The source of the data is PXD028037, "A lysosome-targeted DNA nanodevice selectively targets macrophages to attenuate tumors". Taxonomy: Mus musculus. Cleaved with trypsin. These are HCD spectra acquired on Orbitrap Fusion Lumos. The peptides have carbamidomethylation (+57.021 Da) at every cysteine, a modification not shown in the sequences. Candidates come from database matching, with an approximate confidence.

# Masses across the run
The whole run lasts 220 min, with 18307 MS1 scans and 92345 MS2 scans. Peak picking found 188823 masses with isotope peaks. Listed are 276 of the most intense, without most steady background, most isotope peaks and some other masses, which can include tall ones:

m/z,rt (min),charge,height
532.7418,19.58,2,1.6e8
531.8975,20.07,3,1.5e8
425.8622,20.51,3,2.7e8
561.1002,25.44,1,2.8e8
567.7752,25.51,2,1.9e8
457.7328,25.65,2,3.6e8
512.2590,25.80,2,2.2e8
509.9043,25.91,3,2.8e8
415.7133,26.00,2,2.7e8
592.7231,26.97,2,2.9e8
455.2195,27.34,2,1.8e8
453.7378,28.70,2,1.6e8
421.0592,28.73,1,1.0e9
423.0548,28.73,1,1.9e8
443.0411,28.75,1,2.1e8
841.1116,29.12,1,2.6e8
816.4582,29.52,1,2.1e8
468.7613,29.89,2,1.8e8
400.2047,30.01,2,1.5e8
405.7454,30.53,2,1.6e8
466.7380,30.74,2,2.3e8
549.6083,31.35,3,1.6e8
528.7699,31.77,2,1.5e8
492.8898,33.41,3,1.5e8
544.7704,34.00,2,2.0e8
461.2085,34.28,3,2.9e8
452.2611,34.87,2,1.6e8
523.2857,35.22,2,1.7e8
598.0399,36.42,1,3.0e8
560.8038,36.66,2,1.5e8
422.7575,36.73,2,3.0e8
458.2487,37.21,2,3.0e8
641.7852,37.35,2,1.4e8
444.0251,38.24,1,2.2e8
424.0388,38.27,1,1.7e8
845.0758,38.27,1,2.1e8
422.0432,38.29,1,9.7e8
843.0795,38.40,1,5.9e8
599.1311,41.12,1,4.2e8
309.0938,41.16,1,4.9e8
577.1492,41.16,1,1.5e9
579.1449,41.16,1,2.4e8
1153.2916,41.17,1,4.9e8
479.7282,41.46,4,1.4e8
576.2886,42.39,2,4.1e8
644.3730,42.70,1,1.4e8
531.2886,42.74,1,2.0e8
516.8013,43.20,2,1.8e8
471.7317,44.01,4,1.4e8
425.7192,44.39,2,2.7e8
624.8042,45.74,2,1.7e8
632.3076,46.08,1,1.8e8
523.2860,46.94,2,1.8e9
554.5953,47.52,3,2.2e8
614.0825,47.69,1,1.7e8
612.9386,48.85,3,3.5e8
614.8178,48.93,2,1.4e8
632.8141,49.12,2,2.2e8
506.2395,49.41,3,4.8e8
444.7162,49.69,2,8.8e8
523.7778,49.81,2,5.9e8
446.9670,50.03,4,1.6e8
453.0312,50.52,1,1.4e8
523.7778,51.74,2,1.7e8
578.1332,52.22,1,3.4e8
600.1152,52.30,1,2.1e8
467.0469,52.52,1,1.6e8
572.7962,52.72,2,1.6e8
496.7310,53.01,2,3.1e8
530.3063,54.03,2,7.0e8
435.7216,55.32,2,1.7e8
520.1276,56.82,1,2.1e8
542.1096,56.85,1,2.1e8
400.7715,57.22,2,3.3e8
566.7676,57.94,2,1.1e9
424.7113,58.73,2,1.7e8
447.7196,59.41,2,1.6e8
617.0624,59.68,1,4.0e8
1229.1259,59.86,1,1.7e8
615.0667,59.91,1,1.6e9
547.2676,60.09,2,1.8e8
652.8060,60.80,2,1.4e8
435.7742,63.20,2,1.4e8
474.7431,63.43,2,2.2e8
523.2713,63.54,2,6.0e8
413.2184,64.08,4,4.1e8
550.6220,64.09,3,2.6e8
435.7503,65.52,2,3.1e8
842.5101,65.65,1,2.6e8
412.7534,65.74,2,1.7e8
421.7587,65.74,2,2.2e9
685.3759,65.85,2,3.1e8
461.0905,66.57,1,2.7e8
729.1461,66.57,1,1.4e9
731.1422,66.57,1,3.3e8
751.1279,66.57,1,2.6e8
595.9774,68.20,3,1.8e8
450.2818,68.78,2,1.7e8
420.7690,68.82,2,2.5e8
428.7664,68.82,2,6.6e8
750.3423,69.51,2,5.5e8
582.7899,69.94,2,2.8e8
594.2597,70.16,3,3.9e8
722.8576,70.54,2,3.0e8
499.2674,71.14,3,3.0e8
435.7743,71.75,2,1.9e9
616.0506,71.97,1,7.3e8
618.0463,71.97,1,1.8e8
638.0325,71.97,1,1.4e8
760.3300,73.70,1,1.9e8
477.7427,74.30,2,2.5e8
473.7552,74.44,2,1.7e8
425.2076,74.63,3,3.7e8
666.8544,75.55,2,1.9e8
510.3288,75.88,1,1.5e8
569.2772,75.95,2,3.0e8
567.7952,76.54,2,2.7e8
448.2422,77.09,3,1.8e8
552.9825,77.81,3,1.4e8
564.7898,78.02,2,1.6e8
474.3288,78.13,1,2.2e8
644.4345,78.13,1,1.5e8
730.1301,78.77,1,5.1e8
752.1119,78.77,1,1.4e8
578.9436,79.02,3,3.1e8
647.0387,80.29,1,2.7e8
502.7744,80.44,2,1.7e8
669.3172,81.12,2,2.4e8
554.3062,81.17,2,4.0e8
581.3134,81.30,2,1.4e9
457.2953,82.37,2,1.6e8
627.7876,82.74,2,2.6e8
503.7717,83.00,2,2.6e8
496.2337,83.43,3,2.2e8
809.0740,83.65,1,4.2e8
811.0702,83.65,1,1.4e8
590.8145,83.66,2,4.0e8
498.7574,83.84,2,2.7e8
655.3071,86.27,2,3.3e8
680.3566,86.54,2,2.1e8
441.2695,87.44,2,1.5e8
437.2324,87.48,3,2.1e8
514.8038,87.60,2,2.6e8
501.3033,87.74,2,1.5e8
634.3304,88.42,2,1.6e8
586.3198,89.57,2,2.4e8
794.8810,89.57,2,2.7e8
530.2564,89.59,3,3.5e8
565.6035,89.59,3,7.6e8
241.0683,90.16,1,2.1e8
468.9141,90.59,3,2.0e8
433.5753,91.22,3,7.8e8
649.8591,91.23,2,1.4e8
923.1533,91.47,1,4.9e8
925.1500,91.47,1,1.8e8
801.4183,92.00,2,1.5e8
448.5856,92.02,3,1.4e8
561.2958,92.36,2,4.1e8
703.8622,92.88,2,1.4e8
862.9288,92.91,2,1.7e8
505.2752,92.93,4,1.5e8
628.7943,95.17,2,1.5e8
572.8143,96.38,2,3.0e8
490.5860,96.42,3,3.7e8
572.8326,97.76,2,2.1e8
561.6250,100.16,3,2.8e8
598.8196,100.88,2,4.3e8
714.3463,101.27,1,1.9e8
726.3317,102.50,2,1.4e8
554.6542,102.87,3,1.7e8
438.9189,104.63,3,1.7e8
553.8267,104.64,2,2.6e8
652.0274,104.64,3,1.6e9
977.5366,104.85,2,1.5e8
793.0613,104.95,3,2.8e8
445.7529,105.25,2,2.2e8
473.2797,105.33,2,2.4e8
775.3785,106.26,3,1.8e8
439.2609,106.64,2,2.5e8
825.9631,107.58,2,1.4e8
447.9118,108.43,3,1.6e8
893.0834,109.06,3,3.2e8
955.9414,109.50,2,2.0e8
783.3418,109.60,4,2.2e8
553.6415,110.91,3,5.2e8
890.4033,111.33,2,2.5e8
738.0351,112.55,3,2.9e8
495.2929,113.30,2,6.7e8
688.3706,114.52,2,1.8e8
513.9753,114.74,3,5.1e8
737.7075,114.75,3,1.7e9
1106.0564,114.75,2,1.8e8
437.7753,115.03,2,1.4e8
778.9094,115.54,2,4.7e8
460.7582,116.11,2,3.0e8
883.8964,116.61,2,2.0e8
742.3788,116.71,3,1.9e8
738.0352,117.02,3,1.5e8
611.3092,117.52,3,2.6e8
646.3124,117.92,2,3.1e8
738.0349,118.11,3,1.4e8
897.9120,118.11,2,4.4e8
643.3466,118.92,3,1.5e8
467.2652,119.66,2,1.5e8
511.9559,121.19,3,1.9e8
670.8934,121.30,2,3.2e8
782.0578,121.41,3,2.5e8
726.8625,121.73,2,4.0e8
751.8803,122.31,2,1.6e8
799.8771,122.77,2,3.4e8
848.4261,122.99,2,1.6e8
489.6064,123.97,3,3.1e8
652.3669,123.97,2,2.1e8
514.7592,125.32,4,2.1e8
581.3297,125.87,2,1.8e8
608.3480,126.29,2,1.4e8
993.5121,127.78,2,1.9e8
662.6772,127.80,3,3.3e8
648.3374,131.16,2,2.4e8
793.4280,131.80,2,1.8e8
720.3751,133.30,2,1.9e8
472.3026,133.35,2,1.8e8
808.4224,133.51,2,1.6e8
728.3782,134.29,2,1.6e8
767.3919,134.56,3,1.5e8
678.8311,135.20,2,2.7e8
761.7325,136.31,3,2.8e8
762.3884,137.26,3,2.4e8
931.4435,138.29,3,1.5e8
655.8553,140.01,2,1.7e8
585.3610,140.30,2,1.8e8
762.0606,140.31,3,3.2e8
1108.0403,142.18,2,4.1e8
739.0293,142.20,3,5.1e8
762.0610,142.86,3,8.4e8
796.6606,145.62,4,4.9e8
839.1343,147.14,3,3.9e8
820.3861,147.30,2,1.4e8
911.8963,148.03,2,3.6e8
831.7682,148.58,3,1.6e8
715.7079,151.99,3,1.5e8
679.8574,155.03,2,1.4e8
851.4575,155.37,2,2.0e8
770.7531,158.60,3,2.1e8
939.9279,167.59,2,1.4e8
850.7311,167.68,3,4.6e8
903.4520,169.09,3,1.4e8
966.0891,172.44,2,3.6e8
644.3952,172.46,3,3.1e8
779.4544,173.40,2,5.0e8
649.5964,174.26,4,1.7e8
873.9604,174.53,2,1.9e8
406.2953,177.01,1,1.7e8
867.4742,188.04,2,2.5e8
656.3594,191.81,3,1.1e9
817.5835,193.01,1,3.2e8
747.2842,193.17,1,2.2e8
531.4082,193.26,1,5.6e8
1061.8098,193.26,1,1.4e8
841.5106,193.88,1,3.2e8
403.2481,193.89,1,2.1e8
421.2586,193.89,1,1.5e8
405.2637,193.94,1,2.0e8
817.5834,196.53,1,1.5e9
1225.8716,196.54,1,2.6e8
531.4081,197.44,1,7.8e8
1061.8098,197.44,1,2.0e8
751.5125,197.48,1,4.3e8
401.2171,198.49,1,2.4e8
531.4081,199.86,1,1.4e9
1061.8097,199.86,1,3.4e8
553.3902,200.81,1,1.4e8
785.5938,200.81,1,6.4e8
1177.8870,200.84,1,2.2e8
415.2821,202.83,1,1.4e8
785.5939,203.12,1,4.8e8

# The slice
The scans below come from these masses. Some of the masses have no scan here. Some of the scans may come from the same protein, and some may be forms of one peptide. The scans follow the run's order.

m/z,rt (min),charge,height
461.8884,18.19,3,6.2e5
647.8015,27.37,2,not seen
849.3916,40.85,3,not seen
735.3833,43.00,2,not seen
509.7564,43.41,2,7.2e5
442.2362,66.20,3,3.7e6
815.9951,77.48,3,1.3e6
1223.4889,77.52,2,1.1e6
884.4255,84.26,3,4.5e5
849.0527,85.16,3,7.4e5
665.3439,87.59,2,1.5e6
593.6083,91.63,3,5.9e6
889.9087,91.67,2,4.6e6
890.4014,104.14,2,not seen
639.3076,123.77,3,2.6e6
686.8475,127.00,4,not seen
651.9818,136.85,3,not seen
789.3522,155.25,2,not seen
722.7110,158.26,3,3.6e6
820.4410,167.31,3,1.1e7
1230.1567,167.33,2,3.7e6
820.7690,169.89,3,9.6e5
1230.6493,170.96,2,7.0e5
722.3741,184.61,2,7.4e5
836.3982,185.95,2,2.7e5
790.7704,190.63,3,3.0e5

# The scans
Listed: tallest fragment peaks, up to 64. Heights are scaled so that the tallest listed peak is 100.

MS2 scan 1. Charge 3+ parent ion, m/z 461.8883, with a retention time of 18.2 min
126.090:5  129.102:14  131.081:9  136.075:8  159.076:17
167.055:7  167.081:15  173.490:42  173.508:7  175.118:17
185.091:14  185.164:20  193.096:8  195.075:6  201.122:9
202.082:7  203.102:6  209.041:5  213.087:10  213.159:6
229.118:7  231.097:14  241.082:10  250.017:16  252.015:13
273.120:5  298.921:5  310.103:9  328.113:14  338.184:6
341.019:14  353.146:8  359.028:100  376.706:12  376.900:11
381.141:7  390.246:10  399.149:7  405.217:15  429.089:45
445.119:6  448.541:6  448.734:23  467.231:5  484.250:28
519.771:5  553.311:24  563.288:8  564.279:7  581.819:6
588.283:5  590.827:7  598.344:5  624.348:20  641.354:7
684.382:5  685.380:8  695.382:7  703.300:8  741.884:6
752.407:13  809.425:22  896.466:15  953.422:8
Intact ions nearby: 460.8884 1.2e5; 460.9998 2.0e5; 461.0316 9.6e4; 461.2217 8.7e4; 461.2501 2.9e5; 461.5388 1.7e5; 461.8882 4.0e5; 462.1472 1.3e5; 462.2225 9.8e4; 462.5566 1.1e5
Call: EESAASGGAAYSKR
Match probability: 0.99
Also possible: n/a
From: Thyroid hormone receptor-associated protein 3 (Thrap3, Q569Z6)
Labelled peaks:
136.075	imm(Y)
175.118	y1
202.082	internal SGG
231.097	a2
241.082	b2-H2O
273.120	internal ASGG
328.113	b3-H2O
376.706	y7²⁺
390.246	y3
399.149	b4-H2O
405.217	y8²⁺
448.734	y9²⁺
484.250	y10²⁺
519.771	y11²⁺
553.311	y4
563.288	y12²⁺
624.348	y5
695.382	y6
752.407	y7
809.425	y8
896.466	y9

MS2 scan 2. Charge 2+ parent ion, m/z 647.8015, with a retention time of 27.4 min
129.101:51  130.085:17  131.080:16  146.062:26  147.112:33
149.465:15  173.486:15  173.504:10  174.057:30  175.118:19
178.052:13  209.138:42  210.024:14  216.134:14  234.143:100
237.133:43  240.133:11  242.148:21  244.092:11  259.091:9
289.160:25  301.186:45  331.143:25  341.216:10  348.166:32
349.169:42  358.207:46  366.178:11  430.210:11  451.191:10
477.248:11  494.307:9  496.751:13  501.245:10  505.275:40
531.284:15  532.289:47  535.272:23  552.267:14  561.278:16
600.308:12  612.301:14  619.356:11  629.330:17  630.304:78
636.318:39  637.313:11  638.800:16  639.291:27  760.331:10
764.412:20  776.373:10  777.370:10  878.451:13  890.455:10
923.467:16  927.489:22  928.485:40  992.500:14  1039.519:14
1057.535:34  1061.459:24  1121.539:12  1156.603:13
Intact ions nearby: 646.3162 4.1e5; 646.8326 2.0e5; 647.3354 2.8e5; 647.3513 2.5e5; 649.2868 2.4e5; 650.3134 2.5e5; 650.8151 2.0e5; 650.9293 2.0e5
Call: (+42.01)-MENNKTSVDSK
Match probability: 0.99
Also possible: n/a
From: Caspase-3 (Casp3, P70677)
Labelled peaks:
129.101	y1-H2O
130.085	y1-NH3
146.062	a1
147.112	y1
174.057	b1
216.134	y2-H2O
234.143	y2
349.169	y3
496.751	y9²⁺
535.272	y5
552.267	y10-H2O²⁺
561.278	y10²⁺
636.318	y6
638.800	precursor-H2O²⁺
639.291	precursor-NH3²⁺
760.331	b6
764.412	y7
878.451	y8
992.500	y9
1061.459	b9
1121.539	y10

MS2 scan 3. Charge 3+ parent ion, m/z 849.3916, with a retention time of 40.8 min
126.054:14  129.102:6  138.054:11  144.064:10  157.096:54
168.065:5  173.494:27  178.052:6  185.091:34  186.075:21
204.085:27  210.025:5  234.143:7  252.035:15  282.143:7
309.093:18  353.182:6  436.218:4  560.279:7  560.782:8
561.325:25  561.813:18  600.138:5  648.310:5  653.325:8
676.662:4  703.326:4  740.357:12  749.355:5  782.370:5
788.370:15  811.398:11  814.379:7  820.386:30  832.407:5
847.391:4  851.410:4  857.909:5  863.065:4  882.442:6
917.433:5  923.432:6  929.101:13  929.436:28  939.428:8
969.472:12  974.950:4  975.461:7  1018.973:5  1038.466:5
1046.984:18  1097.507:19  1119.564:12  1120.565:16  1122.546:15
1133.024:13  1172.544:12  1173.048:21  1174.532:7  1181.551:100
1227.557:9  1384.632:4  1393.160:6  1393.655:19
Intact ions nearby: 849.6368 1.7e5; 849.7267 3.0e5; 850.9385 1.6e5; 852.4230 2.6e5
Call: SPPATGSAYGSSQKEESAASGGAAYSK
Match probability: 0.99
Also possible: n/a
From: Thyroid hormone receptor-associated protein 3 (Thrap3, Q569Z6)
Labelled peaks:
129.102	y1-H2O
157.096	a2
185.091	b2
234.143	y2
282.143	b3
353.182	b4
436.218	b5-H2O
653.325	y7
740.357	y8
811.398	y9
814.379	b9-H2O
820.386	y17-H2O²⁺
857.909	y18²⁺
882.442	y10
939.428	y19²⁺
969.472	y11
974.950	y20²⁺
975.461	y20²⁺ isotope
1038.466	y22-NH3²⁺
1046.984	y22²⁺
1097.507	y23²⁺
1133.024	y24²⁺
1172.544	y25-H2O²⁺
1173.048	y25-NH3²⁺
1181.551	y25²⁺
1227.557	y13

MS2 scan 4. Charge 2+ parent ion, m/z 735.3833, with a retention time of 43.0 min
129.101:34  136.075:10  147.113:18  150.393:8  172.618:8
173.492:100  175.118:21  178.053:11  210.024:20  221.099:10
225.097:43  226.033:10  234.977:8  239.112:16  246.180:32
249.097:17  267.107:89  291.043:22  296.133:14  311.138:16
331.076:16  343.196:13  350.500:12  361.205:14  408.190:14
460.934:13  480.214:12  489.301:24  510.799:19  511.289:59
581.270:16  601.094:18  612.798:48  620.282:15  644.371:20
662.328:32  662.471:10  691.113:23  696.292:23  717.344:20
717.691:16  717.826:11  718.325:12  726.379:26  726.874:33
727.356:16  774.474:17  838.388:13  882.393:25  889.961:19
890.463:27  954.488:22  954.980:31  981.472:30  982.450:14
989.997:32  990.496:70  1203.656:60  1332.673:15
Call: HESQVDSVVKDVK
Match probability: 0.99
Also possible: n/a
From: Receptor expression-enhancing protein (Reep5, G3X8R0)
Labelled peaks:
129.101	y1-H2O
147.113	y1
239.112	a2
246.180	y2
249.097	b2-H2O
267.107	b2
343.196	y3-H2O
361.205	y3
489.301	y4
581.270	b5
612.798	b11²⁺
662.328	b12²⁺
696.292	b6
726.379	precursor-H2O²⁺
726.874	precursor-NH3²⁺
774.474	y7
882.393	b8
981.472	b9
1203.656	y11

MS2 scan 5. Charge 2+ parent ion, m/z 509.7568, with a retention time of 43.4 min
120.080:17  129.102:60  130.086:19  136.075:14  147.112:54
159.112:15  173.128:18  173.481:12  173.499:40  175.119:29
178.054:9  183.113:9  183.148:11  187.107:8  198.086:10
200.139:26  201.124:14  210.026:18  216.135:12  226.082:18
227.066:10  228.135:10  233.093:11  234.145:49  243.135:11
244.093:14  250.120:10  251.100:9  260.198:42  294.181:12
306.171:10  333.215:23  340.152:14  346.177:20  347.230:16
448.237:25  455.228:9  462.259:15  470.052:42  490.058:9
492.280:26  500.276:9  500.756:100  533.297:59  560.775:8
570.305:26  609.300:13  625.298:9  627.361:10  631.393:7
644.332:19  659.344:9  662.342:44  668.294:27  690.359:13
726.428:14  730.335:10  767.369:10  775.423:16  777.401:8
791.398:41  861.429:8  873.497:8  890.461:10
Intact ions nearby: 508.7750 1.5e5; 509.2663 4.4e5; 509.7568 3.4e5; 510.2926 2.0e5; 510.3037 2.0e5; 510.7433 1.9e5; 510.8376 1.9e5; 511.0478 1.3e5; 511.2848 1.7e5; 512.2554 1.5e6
Call: QDLEAEVSK
Match probability: 0.99
Also possible: n/a
From: Protein diaphanous homolog 1 (Diaph1, O08808)
Labelled peaks:
129.102	y1-H2O
130.086	y1-NH3
147.112	y1
159.112	internal VS-CO
187.107	internal VS
216.135	y2-H2O
226.082	b2-H2O
227.066	b2-NH3
234.145	y2
243.135	internal LE
244.093	b2
333.215	y3
340.152	b3-NH3
462.259	y4
500.756	precursor-H2O²⁺
533.297	y5
644.332	y6-H2O
662.342	y6
668.294	b6-H2O
767.369	b7-H2O
775.423	y7
890.461	y8
Probably co-isolated: RNLADCLR/2 at m/z 509.27, with y1 175.119, y3 448.237, b5 570.305, b6 730.335, y7 861.429

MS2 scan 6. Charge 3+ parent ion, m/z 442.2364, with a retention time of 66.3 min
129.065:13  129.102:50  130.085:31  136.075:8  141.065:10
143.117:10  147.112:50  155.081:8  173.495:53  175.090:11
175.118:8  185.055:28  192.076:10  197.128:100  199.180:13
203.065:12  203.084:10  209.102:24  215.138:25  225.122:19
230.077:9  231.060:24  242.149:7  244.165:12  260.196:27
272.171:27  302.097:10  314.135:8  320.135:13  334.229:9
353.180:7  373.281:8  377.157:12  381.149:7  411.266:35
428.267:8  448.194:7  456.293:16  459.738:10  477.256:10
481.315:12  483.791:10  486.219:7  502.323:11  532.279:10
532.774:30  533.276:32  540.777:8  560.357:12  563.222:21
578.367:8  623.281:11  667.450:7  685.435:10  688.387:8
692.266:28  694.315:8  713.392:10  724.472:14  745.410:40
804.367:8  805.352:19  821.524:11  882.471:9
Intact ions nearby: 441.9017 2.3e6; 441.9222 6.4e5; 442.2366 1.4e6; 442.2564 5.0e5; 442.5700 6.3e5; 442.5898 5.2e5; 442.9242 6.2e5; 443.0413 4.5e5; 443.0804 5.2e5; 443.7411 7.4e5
Call: DDAMAPGPVKVPK
Match probability: 0.95
Also possible: n/a
From: Protein diaphanous homolog 1 (Diaph1, O08808)
Labelled peaks:
129.102	y1-H2O
130.085	y1-NH3
147.112	y1
203.065	a2
231.060	b2
244.165	y2
302.097	b3
334.229	y6²⁺
411.266	y8²⁺
667.450	y6
724.472	y7
821.524	y8
Probably co-isolated: ELQAHGADELLK/3 at m/z 441.90, with y2 260.196, y3 373.281, y4 502.323, y6 688.387, y7 745.410, y8 882.471

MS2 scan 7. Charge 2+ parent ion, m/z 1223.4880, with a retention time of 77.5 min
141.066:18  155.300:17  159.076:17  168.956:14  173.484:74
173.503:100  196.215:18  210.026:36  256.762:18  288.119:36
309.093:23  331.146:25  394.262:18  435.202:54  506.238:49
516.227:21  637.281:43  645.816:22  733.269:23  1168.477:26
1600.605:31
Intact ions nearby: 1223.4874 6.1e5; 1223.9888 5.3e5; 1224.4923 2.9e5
Call: GTELDCGIETDSGTDEEMACQK
Match probability: 0.90
Also possible: n/a
From: Caspase-3 (Casp3, P70677)
Labelled peaks:
141.066	b2-H2O
159.076	b2
288.119	b3
435.202	y3
506.238	y4
516.227	b5
637.281	y5
733.269	b7
1168.477	y10
1600.605	y14

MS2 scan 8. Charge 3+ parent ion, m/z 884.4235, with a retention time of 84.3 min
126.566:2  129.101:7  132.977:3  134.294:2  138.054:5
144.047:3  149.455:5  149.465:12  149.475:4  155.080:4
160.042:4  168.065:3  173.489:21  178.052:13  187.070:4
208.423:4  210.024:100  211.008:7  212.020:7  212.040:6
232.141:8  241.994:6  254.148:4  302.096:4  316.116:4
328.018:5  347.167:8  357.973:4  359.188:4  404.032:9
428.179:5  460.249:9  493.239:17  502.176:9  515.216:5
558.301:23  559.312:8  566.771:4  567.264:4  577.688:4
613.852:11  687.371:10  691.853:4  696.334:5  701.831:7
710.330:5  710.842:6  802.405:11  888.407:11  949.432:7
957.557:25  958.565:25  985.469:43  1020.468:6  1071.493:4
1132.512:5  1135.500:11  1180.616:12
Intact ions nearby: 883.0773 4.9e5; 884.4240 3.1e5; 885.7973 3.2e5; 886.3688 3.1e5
Call: TSDQTLSKEESGVGVFPSQDPAQSR isolated at M+1
Match probability: 0.60
Also possible: none of these (prob. 0.40)
From: Synergin gamma (Synrg, Q5SV85), if the peptide is right
Labelled peaks:
428.179	internal PSQD
493.239	y9²⁺
515.216	b5-H2O
558.301	y5
566.771	y10²⁺
701.831	b14-NH3²⁺
710.330	b14²⁺
888.407	y8
985.469	y9

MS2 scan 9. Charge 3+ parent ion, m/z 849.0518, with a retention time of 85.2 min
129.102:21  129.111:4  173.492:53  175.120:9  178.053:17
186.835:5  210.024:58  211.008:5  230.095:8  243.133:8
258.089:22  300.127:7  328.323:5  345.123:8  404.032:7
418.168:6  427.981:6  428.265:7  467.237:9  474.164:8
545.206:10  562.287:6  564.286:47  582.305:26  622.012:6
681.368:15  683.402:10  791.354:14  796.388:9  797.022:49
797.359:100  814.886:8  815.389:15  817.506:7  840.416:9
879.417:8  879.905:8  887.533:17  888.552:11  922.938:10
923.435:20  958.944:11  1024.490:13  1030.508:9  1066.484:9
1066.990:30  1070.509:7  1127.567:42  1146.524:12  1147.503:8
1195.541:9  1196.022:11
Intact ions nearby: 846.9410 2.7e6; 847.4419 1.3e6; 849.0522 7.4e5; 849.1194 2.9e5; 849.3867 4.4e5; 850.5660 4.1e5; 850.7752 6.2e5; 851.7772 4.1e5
Call: GVPCSEASEGQTSQPPHDVPYFR
Match probability: 0.99
Also possible: n/a
From: DLG associated protein 5 (Dlgap5, A0A0R4J0G7)
Labelled peaks:
129.102	a2
175.120	y1
243.133	y3²⁺
345.123	internal PCS
467.237	y7²⁺
474.164	internal PCSE
545.206	internal PCSEA
564.286	y9²⁺
582.305	y4
681.368	y5
796.388	y6
797.022	y21³⁺
797.359	y21³⁺ isotope
814.886	y14²⁺
815.389	y14²⁺ isotope
879.417	y15²⁺
922.938	y16²⁺
923.435	y16²⁺ isotope
1030.508	y8
1066.484	y19²⁺
1127.567	y9
1146.524	y20²⁺

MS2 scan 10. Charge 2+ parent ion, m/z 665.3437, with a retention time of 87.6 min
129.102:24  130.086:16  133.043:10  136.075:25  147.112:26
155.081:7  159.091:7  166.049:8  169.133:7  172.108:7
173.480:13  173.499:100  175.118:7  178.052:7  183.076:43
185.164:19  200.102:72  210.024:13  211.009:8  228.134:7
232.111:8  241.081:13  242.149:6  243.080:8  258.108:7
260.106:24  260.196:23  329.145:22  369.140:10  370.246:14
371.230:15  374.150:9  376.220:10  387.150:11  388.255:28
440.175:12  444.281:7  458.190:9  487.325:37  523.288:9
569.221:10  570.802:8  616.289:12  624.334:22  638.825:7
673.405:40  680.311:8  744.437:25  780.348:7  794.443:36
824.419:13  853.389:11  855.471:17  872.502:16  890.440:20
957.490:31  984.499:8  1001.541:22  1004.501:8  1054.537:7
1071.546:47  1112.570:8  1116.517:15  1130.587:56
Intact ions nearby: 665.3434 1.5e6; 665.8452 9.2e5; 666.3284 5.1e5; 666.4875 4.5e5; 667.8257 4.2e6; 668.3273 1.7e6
Call: AQEEQAWVQLK
Match probability: 0.99
Also possible: n/a
From: Small ribosomal subunit protein mS26 (Mrps26, Q80ZS3)
Labelled peaks:
129.102	y1-H2O
130.086	y1-NH3
147.112	y1
159.091	imm(W)
172.108	a2
183.076	b2-NH3
200.102	b2
228.134	internal VQ
242.149	internal QL
258.108	internal QE
260.196	y2
329.145	b3
369.140	internal QEE-H2O
370.246	y3-H2O
371.230	y3-NH3
387.150	internal QEE
388.255	y3
440.175	b4-H2O
458.190	b4
487.325	y4
569.221	b5-NH3
673.405	y5
744.437	y6
855.471	y7-NH3
872.502	y7
984.499	y8-NH3
1001.541	y8
1112.570	y9-H2O
1130.587	y9
Probably co-isolated: VCNYGLTFTQK/2 at m/z 665.83, with b2 260.106, b3 374.150, y3 376.220, y4 523.288, y5 624.334, y7 794.443, y9 1071.546

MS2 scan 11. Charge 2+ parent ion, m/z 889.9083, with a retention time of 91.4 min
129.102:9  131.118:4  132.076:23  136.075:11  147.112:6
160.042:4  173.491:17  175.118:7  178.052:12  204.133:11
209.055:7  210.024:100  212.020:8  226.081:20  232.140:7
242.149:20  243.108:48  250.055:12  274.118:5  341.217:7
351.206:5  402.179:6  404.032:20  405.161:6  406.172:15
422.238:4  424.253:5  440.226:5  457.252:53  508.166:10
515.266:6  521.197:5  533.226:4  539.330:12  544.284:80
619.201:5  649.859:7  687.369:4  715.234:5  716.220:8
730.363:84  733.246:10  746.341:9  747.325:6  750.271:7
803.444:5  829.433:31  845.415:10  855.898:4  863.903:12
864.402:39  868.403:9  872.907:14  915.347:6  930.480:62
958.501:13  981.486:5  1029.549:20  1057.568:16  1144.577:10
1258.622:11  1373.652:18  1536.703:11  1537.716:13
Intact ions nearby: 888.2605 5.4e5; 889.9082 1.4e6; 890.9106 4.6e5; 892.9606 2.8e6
Call: NQYDNDVTVWSPQGR
Match probability: 0.99
Also possible: n/a
From: Proteasome subunit alpha type-1 (Psma1, Q9R1P4)
Labelled peaks:
136.075	imm(Y)
175.118	y1
226.081	b2-NH3
232.140	y2
243.108	b2
274.118	internal WS
406.172	b3
440.226	y4-NH3
457.252	y4
508.166	internal YDND
521.197	b4
544.284	y5
730.363	y6
733.246	b6-NH3
750.271	b6
829.433	y7
930.480	y8
1029.549	y9
1144.577	y10
1258.622	y11
1373.652	y12
1536.703	y13
1537.716	y13 isotope

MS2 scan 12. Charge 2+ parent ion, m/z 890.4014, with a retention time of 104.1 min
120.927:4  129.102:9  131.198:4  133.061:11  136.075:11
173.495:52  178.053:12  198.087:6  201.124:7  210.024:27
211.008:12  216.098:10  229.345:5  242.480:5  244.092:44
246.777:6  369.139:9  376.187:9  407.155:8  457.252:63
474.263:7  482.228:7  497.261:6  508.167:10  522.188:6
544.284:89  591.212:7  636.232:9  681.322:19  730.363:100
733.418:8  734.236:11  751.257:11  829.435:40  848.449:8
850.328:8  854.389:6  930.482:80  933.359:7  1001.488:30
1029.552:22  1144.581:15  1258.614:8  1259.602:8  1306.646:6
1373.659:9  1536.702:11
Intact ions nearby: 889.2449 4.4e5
Against scan 11, the neutral mass is about 0.99 Da heavier. The peaks in common include that scan's y6, y7, y8, y9, y10, y11, y12 and y13. Moved by the same mass: scan 11's b2 to 244.092, b3 to 407.155, b4 to 522.188, b6 to 751.257.
Call: N(+0.98)QYDNDVTVWSPQGR
Match probability: 0.95
Also possible: n/a
From: Proteasome subunit alpha type-1 (Psma1, Q9R1P4)
Labelled peaks:
136.075	imm(Y)
201.124	internal VT
216.098	a2
244.092	b2
407.155	b3
457.252	y4
508.167	internal YDND
522.188	b4
544.284	y5
636.232	b5
730.363	y6
734.236	b6-NH3
751.257	b6
829.435	y7
850.328	b7
930.482	y8
933.359	b8-H2O
1029.552	y9
1144.581	y10
1258.614	y11
1373.659	y12
1536.702	y13

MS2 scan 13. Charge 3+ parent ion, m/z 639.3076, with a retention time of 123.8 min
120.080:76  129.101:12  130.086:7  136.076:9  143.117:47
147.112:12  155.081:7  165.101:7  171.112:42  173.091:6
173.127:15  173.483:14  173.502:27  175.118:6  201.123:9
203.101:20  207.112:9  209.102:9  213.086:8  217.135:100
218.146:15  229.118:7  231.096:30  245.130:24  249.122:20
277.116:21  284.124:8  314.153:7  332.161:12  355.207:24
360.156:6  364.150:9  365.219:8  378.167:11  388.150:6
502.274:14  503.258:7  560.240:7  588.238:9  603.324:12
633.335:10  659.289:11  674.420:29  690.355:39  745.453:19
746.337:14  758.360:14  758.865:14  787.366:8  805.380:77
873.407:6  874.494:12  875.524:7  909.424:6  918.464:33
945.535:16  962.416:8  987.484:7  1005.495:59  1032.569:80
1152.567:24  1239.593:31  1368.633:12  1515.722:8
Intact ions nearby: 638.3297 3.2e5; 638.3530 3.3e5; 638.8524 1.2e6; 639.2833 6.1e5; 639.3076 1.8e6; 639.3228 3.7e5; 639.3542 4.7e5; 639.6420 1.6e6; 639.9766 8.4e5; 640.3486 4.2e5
Call: VATEFESFSLDSTFHAK
Match probability: 0.99
Also possible: n/a
From: Caspase-3 (Casp3, P70677)
Labelled peaks:
120.080	imm(F)
129.101	y1-H2O
130.086	y1-NH3
143.117	a2
147.112	y1
155.081	internal AT-H2O
171.112	b2
173.091	internal AT
201.123	y2-NH3
203.101	internal TE-CO
209.102	internal HA
213.086	internal TE-H2O
218.146	y2
229.118	internal LD
231.096	internal TE
249.122	internal TF
277.116	internal EF
355.207	y3
360.156	internal TEF-H2O
364.150	internal FES
378.167	internal TEF
502.274	y4
503.258	y9²⁺
603.324	y5
690.355	y6
746.337	b7-H2O
758.360	y13²⁺
758.865	y13²⁺ isotope
787.366	y7-H2O
805.380	y7
873.407	y15²⁺
918.464	y8
987.484	y9-H2O
1005.495	y9
1152.567	y10
1239.593	y11
1368.633	y12
1515.722	y13

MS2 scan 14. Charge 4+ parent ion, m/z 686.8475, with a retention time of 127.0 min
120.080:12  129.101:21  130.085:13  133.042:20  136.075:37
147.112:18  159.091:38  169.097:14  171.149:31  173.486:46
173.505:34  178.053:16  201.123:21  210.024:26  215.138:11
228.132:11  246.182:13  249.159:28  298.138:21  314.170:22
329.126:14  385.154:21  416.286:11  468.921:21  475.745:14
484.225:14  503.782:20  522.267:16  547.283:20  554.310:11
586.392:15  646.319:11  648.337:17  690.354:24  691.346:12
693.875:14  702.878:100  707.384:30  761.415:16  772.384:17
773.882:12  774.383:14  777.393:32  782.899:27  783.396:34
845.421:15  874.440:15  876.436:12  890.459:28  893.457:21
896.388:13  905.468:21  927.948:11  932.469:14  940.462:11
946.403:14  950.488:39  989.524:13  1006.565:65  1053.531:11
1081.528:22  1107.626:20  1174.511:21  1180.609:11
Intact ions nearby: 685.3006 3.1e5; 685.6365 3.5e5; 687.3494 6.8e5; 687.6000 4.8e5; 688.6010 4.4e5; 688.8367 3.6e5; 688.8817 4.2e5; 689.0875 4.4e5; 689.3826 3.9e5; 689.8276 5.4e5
Call: QLHNTLWGMVCPAETPEGHAVGLVK
Match probability: 0.99
Also possible: n/a
From: DNA-directed RNA polymerase II subunit RPB2 (Polr2b, Q8CFI7)
Labelled peaks:
129.101	y1-H2O
130.085	y1-NH3
133.042	imm(C(cam))
147.112	y1
159.091	imm(W)
169.097	internal PA
215.138	internal TL
228.132	internal AVG
246.182	y2
298.138	internal PAE
329.126	internal CPA
416.286	y4
468.921	y14³⁺
475.745	b8²⁺
503.782	y10²⁺
522.267	y15³⁺
554.310	y11²⁺
586.392	y6
690.354	b6-NH3
693.875	y14-H2O²⁺
702.878	y14²⁺
707.384	b6
773.882	y15-H2O²⁺
774.383	y15-NH3²⁺
782.899	y15²⁺
783.396	y15²⁺ isotope
876.436	b7-NH3
893.457	b7
932.469	b8-H2O
950.488	b8
989.524	y10-NH3
1006.565	y10
1053.531	a9
1081.528	b9
1107.626	y11
1180.609	b10

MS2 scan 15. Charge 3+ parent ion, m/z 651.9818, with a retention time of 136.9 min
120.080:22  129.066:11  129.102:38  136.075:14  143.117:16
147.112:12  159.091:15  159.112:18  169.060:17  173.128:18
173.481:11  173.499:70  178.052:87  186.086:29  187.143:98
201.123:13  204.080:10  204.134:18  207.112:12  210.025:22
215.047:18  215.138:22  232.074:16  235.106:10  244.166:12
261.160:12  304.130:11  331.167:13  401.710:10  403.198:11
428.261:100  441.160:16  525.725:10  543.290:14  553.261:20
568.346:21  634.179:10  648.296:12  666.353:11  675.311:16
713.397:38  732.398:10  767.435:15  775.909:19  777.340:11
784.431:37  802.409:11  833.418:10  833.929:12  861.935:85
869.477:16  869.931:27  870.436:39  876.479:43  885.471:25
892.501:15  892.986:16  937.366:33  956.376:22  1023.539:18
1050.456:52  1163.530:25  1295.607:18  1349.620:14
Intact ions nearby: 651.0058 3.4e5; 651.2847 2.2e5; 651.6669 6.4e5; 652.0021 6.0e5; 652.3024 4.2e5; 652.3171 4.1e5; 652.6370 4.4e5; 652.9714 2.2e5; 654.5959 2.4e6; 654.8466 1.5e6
Call: no reliable match

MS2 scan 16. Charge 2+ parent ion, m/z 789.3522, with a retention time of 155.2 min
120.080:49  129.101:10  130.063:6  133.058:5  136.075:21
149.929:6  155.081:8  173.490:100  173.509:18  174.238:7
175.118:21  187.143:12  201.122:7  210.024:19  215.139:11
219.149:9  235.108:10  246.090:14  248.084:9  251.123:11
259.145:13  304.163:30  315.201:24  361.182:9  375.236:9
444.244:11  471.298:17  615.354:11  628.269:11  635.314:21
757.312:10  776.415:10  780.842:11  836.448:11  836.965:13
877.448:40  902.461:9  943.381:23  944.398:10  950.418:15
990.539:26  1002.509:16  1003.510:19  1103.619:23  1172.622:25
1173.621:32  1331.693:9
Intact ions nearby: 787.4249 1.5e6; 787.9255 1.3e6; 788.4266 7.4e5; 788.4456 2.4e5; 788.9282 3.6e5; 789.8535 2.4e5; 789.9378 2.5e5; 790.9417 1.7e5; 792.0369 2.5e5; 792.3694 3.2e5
Call: MFVLDEADEMLSR with a sodium ion in place of a proton (+21.982 Da) (unlocalised)
Match probability: 0.40
Also possible: none of these (prob. 0.60)
From: Eukaryotic initiation factor 4A-I (Eif4a1, P60843) (or a close relative), if the peptide is right
Labelled peaks:
120.080	imm(F)
175.118	y1
251.123	a2
375.236	y3
628.269	b5
635.314	y5
757.312	b6
780.842	precursor-NH3²⁺
943.381	b8
950.418	y8

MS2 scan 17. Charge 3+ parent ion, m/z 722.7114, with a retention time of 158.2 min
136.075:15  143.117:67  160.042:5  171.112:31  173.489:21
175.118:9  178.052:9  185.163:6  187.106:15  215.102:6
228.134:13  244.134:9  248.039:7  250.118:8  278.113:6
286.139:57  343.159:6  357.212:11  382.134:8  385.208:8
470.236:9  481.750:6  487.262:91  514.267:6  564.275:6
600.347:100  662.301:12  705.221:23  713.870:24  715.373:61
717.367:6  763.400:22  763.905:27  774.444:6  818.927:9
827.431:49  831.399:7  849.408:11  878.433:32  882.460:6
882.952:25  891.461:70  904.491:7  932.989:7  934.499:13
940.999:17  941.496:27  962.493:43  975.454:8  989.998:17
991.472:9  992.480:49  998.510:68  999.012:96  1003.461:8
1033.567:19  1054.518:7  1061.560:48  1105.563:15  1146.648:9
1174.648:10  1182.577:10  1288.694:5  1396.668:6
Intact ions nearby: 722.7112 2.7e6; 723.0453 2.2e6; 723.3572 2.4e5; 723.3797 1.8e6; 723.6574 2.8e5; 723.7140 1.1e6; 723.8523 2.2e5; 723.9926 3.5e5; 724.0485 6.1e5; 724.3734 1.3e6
Call: no reliable match

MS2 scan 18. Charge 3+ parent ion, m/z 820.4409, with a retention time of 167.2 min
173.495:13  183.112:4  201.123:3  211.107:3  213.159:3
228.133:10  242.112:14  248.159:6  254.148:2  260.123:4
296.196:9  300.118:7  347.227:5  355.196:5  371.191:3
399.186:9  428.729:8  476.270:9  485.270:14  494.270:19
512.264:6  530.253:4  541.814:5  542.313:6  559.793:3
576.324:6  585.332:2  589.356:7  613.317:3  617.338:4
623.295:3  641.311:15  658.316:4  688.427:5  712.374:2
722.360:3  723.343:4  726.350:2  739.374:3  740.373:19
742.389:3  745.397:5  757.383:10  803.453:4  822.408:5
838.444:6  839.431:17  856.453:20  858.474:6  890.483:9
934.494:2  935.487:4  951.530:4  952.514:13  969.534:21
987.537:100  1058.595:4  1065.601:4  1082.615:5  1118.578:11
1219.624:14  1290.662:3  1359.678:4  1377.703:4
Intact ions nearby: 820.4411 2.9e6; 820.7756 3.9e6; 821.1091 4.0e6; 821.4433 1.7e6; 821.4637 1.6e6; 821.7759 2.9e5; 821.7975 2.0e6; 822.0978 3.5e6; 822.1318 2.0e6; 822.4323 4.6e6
Call: LNSNTQVVLLSATMPSDVLEVTK
Match probability: 0.99
Also possible: n/a
From: Eukaryotic initiation factor 4A-I (Eif4a1, P60843)
Labelled peaks:
183.112	internal LS-H2O
201.123	internal LS
211.107	b2-NH3
213.159	internal VL
228.133	b2
242.112	internal SAT-H2O
248.159	y2
260.123	internal SAT
300.118	internal PSD
347.227	y3
399.186	internal PSDV
476.270	y4
485.270	y9-H2O²⁺
494.270	y9²⁺
530.253	b5
559.793	y10²⁺
589.356	y5
641.311	internal PSDVLE
658.316	b6
688.427	y6
739.374	b7-H2O
757.383	b7
803.453	y7
838.444	b8-H2O
839.431	b8-NH3
856.453	b8
890.483	y8
951.530	b9-H2O
952.514	b9-NH3
969.534	b9
987.537	y9
1065.601	b10-NH3
1082.615	b10
1118.578	y10
1219.624	y11
1290.662	y12
1359.678	y13-H2O
1377.703	y13

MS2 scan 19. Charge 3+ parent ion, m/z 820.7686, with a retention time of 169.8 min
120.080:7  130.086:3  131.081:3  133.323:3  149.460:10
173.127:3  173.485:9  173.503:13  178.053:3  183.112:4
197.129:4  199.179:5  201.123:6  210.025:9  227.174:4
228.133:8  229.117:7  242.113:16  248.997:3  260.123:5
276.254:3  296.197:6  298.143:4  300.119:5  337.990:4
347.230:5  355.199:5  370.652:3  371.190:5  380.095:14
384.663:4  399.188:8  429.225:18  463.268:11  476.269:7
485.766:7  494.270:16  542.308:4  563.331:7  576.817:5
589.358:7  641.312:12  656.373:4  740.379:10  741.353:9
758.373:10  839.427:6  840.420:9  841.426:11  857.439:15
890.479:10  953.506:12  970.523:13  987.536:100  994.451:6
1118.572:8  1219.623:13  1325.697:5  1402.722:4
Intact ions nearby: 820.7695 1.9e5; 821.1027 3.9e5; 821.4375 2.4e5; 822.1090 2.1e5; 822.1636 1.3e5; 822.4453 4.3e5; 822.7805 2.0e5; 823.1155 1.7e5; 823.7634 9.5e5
Against scan 18, the neutral mass is about 0.98 Da heavier. The peaks in common include that scan's y3, y4, y5, y8, y9, y9²⁺, y10 and y11. Moved by the same mass: scan 18's b2 to 229.117, b7 to 758.373, b8 to 857.439, b9 to 970.523.
Call: LN(+0.98)SNTQVVLLSATMPSDVLEVTK
Match probability: 0.60
Also possible: LNSN(+0.98)TQVVLLSATMPSDVLEVTK (prob. 0.30)
The site of the modification is ambiguous.
From: Eukaryotic initiation factor 4A-I (Eif4a1, P60843)
Labelled peaks (first sequence):
130.086	y1-NH3
199.179	internal LL-CO
201.123	a2
227.174	internal LL
228.133	internal QV
229.117	b2
242.113	internal SAT-H2O
260.123	internal SAT
298.143	b3-H2O
300.119	internal PSD
347.230	y3
399.188	internal PSDV
476.269	y4
485.766	y9-NH3²⁺
494.270	y9²⁺
589.358	y5
641.312	internal PSDVLE
741.353	b7-NH3
758.373	b7
839.427	b8-H2O
840.420	b8-NH3
857.439	b8
890.479	y8
953.506	b9-NH3
970.523	b9
987.536	y9
1118.572	y10
1219.623	y11
1325.697	b13-NH3

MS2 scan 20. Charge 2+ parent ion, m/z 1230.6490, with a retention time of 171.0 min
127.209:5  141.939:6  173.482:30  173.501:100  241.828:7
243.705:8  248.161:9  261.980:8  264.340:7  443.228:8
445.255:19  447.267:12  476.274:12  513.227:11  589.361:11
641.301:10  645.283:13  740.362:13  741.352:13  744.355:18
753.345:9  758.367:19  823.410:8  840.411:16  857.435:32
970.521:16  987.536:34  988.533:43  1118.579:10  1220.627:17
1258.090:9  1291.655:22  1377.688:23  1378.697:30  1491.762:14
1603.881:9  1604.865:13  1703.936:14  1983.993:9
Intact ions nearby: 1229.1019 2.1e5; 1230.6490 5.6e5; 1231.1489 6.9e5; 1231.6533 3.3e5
Compared with scan 18, this peptide measures about 0.98 Da heavier. Shared peaks include that scan's y2, y4, y5, y9, y10 and y13. Moved by the same mass: that scan's b7 to 758.367, b8 to 857.435, b9 to 970.521.
Call: LN(+0.98)SNTQVVLLSATMPSDVLEVTK
Match probability: 0.55
Also possible: LNSN(+0.98)TQVVLLSATMPSDVLEVTK (prob. 0.30); none of these (prob. 0.15)
The site of the modification is ambiguous.
From: Eukaryotic initiation factor 4A-I (Eif4a1, P60843)
Labelled peaks (first sequence):
248.161	y2
443.228	internal NTQV
476.274	y4
513.227	b5-H2O
589.361	y5
740.362	b7-H2O
741.352	b7-NH3
758.367	b7
840.411	b8-NH3
857.435	b8
970.521	b9
987.536	y9
1118.579	y10
1377.688	y13
1378.697	y13 isotope
1603.881	y15

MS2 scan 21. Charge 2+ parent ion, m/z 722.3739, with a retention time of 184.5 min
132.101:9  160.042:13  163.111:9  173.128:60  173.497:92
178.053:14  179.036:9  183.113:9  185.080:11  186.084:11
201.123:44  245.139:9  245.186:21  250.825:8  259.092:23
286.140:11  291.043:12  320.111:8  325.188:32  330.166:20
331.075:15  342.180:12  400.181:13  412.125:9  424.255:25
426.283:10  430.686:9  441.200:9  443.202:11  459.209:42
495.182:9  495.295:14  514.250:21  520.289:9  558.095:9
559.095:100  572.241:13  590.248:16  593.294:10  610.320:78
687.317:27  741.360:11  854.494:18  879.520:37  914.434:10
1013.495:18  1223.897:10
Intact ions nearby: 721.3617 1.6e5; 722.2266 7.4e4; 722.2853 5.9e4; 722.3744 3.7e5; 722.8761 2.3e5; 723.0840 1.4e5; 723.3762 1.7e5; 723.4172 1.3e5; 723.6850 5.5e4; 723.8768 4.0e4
Call: SIEEMPLNVADLI
Match probability: 0.99
Also possible: n/a
From: Eukaryotic initiation factor 4A-I (Eif4a1, P60843)
Labelled peaks:
132.101	y1
173.128	a2
183.113	b2-H2O
201.123	b2
245.186	y2
286.140	internal VAD
325.188	internal PLN
330.166	b3
400.181	internal NVAD
424.255	internal PLNV
441.200	b4-H2O
459.209	b4
495.295	internal PLNVA
572.241	b5-H2O
590.248	b5
610.320	internal PLNVAD
854.494	y8
914.434	b8
1013.495	b9

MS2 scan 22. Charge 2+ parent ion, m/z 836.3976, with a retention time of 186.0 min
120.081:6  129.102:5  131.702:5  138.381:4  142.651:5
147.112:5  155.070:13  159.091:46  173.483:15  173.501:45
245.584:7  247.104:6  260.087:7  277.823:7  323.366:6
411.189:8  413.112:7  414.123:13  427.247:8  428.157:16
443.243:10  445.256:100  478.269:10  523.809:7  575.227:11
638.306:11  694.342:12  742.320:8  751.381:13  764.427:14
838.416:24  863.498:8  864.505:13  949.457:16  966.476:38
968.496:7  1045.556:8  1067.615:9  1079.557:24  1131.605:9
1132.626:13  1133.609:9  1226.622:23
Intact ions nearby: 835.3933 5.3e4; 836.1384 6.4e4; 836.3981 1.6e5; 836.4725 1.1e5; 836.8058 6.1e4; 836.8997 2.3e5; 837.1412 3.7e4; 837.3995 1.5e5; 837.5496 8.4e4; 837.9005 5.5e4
Call: DGSWFIQSLCSMLK
Match probability: 0.99
Also possible: n/a
From: Caspase-3 (Casp3, P70677)
Labelled peaks:
120.081	imm(F)
129.102	y1-H2O
147.112	y1
159.091	imm(W)
260.087	b3
428.157	b4-H2O
478.269	y4
575.227	b5-H2O
638.306	y5
751.381	y6
838.416	y7
949.457	y8-NH3
966.476	y8
1079.557	y9
1226.622	y10

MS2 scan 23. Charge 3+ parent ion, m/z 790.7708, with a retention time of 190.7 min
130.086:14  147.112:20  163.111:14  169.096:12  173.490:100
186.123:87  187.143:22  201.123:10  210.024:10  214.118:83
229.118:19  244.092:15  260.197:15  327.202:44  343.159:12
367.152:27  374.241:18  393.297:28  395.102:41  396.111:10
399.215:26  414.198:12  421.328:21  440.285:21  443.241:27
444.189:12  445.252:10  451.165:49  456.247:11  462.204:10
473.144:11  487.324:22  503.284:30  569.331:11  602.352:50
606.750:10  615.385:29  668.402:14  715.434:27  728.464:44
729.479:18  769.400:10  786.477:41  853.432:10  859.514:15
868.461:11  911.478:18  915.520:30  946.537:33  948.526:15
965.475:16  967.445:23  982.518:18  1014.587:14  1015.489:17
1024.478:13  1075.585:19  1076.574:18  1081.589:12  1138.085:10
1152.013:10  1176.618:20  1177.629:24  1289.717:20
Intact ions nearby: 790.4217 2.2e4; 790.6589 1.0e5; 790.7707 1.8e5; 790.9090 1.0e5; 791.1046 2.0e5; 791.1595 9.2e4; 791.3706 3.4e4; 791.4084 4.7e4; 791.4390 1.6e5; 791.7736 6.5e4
Call: NVILEVNEAVLTESMIQNLIK
Match probability: 0.99
Also possible: n/a
From: Protein diaphanous homolog 1 (Diaph1, O08808)
Labelled peaks:
130.086	y1-NH3
147.112	y1
186.123	a2
187.143	y3²⁺
201.123	internal EV-CO
214.118	b2
229.118	internal EV
244.092	internal NE
260.197	y2
327.202	b3
343.159	internal EVN
414.198	internal VNEA
440.285	b4
456.247	internal LEVN
487.324	y4
569.331	b5
615.385	y5
668.402	b6
728.464	y6
859.514	y7
911.478	b8
946.537	y8
965.475	b9-NH3
982.518	b9
1075.585	y9
1081.589	b10
1176.618	y10
1177.629	b11-NH3
1289.717	y11

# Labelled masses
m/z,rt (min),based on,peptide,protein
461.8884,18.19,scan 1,EESAASGGAAYSKR,Thrap3
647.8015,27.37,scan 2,(+42.01)-MENNKTSVDSK,Casp3
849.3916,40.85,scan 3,SPPATGSAYGSSQKEESAASGGAAYSK,Thrap3
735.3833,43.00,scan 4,HESQVDSVVKDVK,Reep5
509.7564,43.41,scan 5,QDLEAEVSK,Diaph1
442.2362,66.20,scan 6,DDAMAPGPVKVPK,Diaph1
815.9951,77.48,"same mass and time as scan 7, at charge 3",GTELDCGIETDSGTDEEMACQK,Casp3
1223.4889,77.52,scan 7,GTELDCGIETDSGTDEEMACQK,Casp3
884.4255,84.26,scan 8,TSDQTLSKEESGVGVFPSQDPAQSR isolated at M+1 (uncertain),"Synrg, if the peptide is right"
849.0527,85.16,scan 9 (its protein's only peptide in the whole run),GVPCSEASEGQTSQPPHDVPYFR,Dlgap5 (rests on one peptide)
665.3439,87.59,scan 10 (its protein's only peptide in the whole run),AQEEQAWVQLK,Mrps26 (rests on one peptide)
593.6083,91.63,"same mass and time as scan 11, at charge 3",NQYDNDVTVWSPQGR,Psma1
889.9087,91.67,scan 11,NQYDNDVTVWSPQGR,Psma1
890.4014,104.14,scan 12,N(+0.98)QYDNDVTVWSPQGR,Psma1
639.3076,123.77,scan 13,VATEFESFSLDSTFHAK,Casp3
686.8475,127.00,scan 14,QLHNTLWGMVCPAETPEGHAVGLVK,Polr2b
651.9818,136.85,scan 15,unknown,-
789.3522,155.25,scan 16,"MFVLDEADEMLSR and a sodium ion in place of a proton (+21.982 Da), position not fixed by the fragments (only a guess)","Eif4a1 (or a close relative), if the peptide is right"
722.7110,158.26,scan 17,unknown,-
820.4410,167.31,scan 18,LNSNTQVVLLSATMPSDVLEVTK,Eif4a1
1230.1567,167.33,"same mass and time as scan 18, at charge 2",LNSNTQVVLLSATMPSDVLEVTK,Eif4a1
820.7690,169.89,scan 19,LN(+0.98)SNTQVVLLSATMPSDVLEVTK (site uncertain),Eif4a1
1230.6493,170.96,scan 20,LN(+0.98)SNTQVVLLSATMPSDVLEVTK (site uncertain),Eif4a1
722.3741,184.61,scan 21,SIEEMPLNVADLI,Eif4a1
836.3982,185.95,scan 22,DGSWFIQSLCSMLK,Casp3
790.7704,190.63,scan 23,NVILEVNEAVLTESMIQNLIK,Diaph1

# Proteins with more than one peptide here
- Scans 1 and 3: 2 peptides of Thyroid hormone receptor-associated protein 3 (Thrap3, Q569Z6). These scans cover residues 320-347 of its 951 residues.
- Scans 2, 7, 13 and 22: 4 peptides of Caspase-3 (Casp3, P70677). These scans cover residues 1-11, 165-186, 211-224 and 243-259 of its 277 residues.
- Scans 5, 6 and 23: 3 peptides of Protein diaphanous homolog 1 (Diaph1, O08808). These scans cover residues 526-534, 859-879 and 1223-1235 of its 1255 residues.
- Scans 18, 19, 20 and 21: 2 peptides of Eukaryotic initiation factor 4A-I (Eif4a1, P60843). These scans cover residues 203-225 and 394-406 of its 406 residues. Scan 16 may belong here too.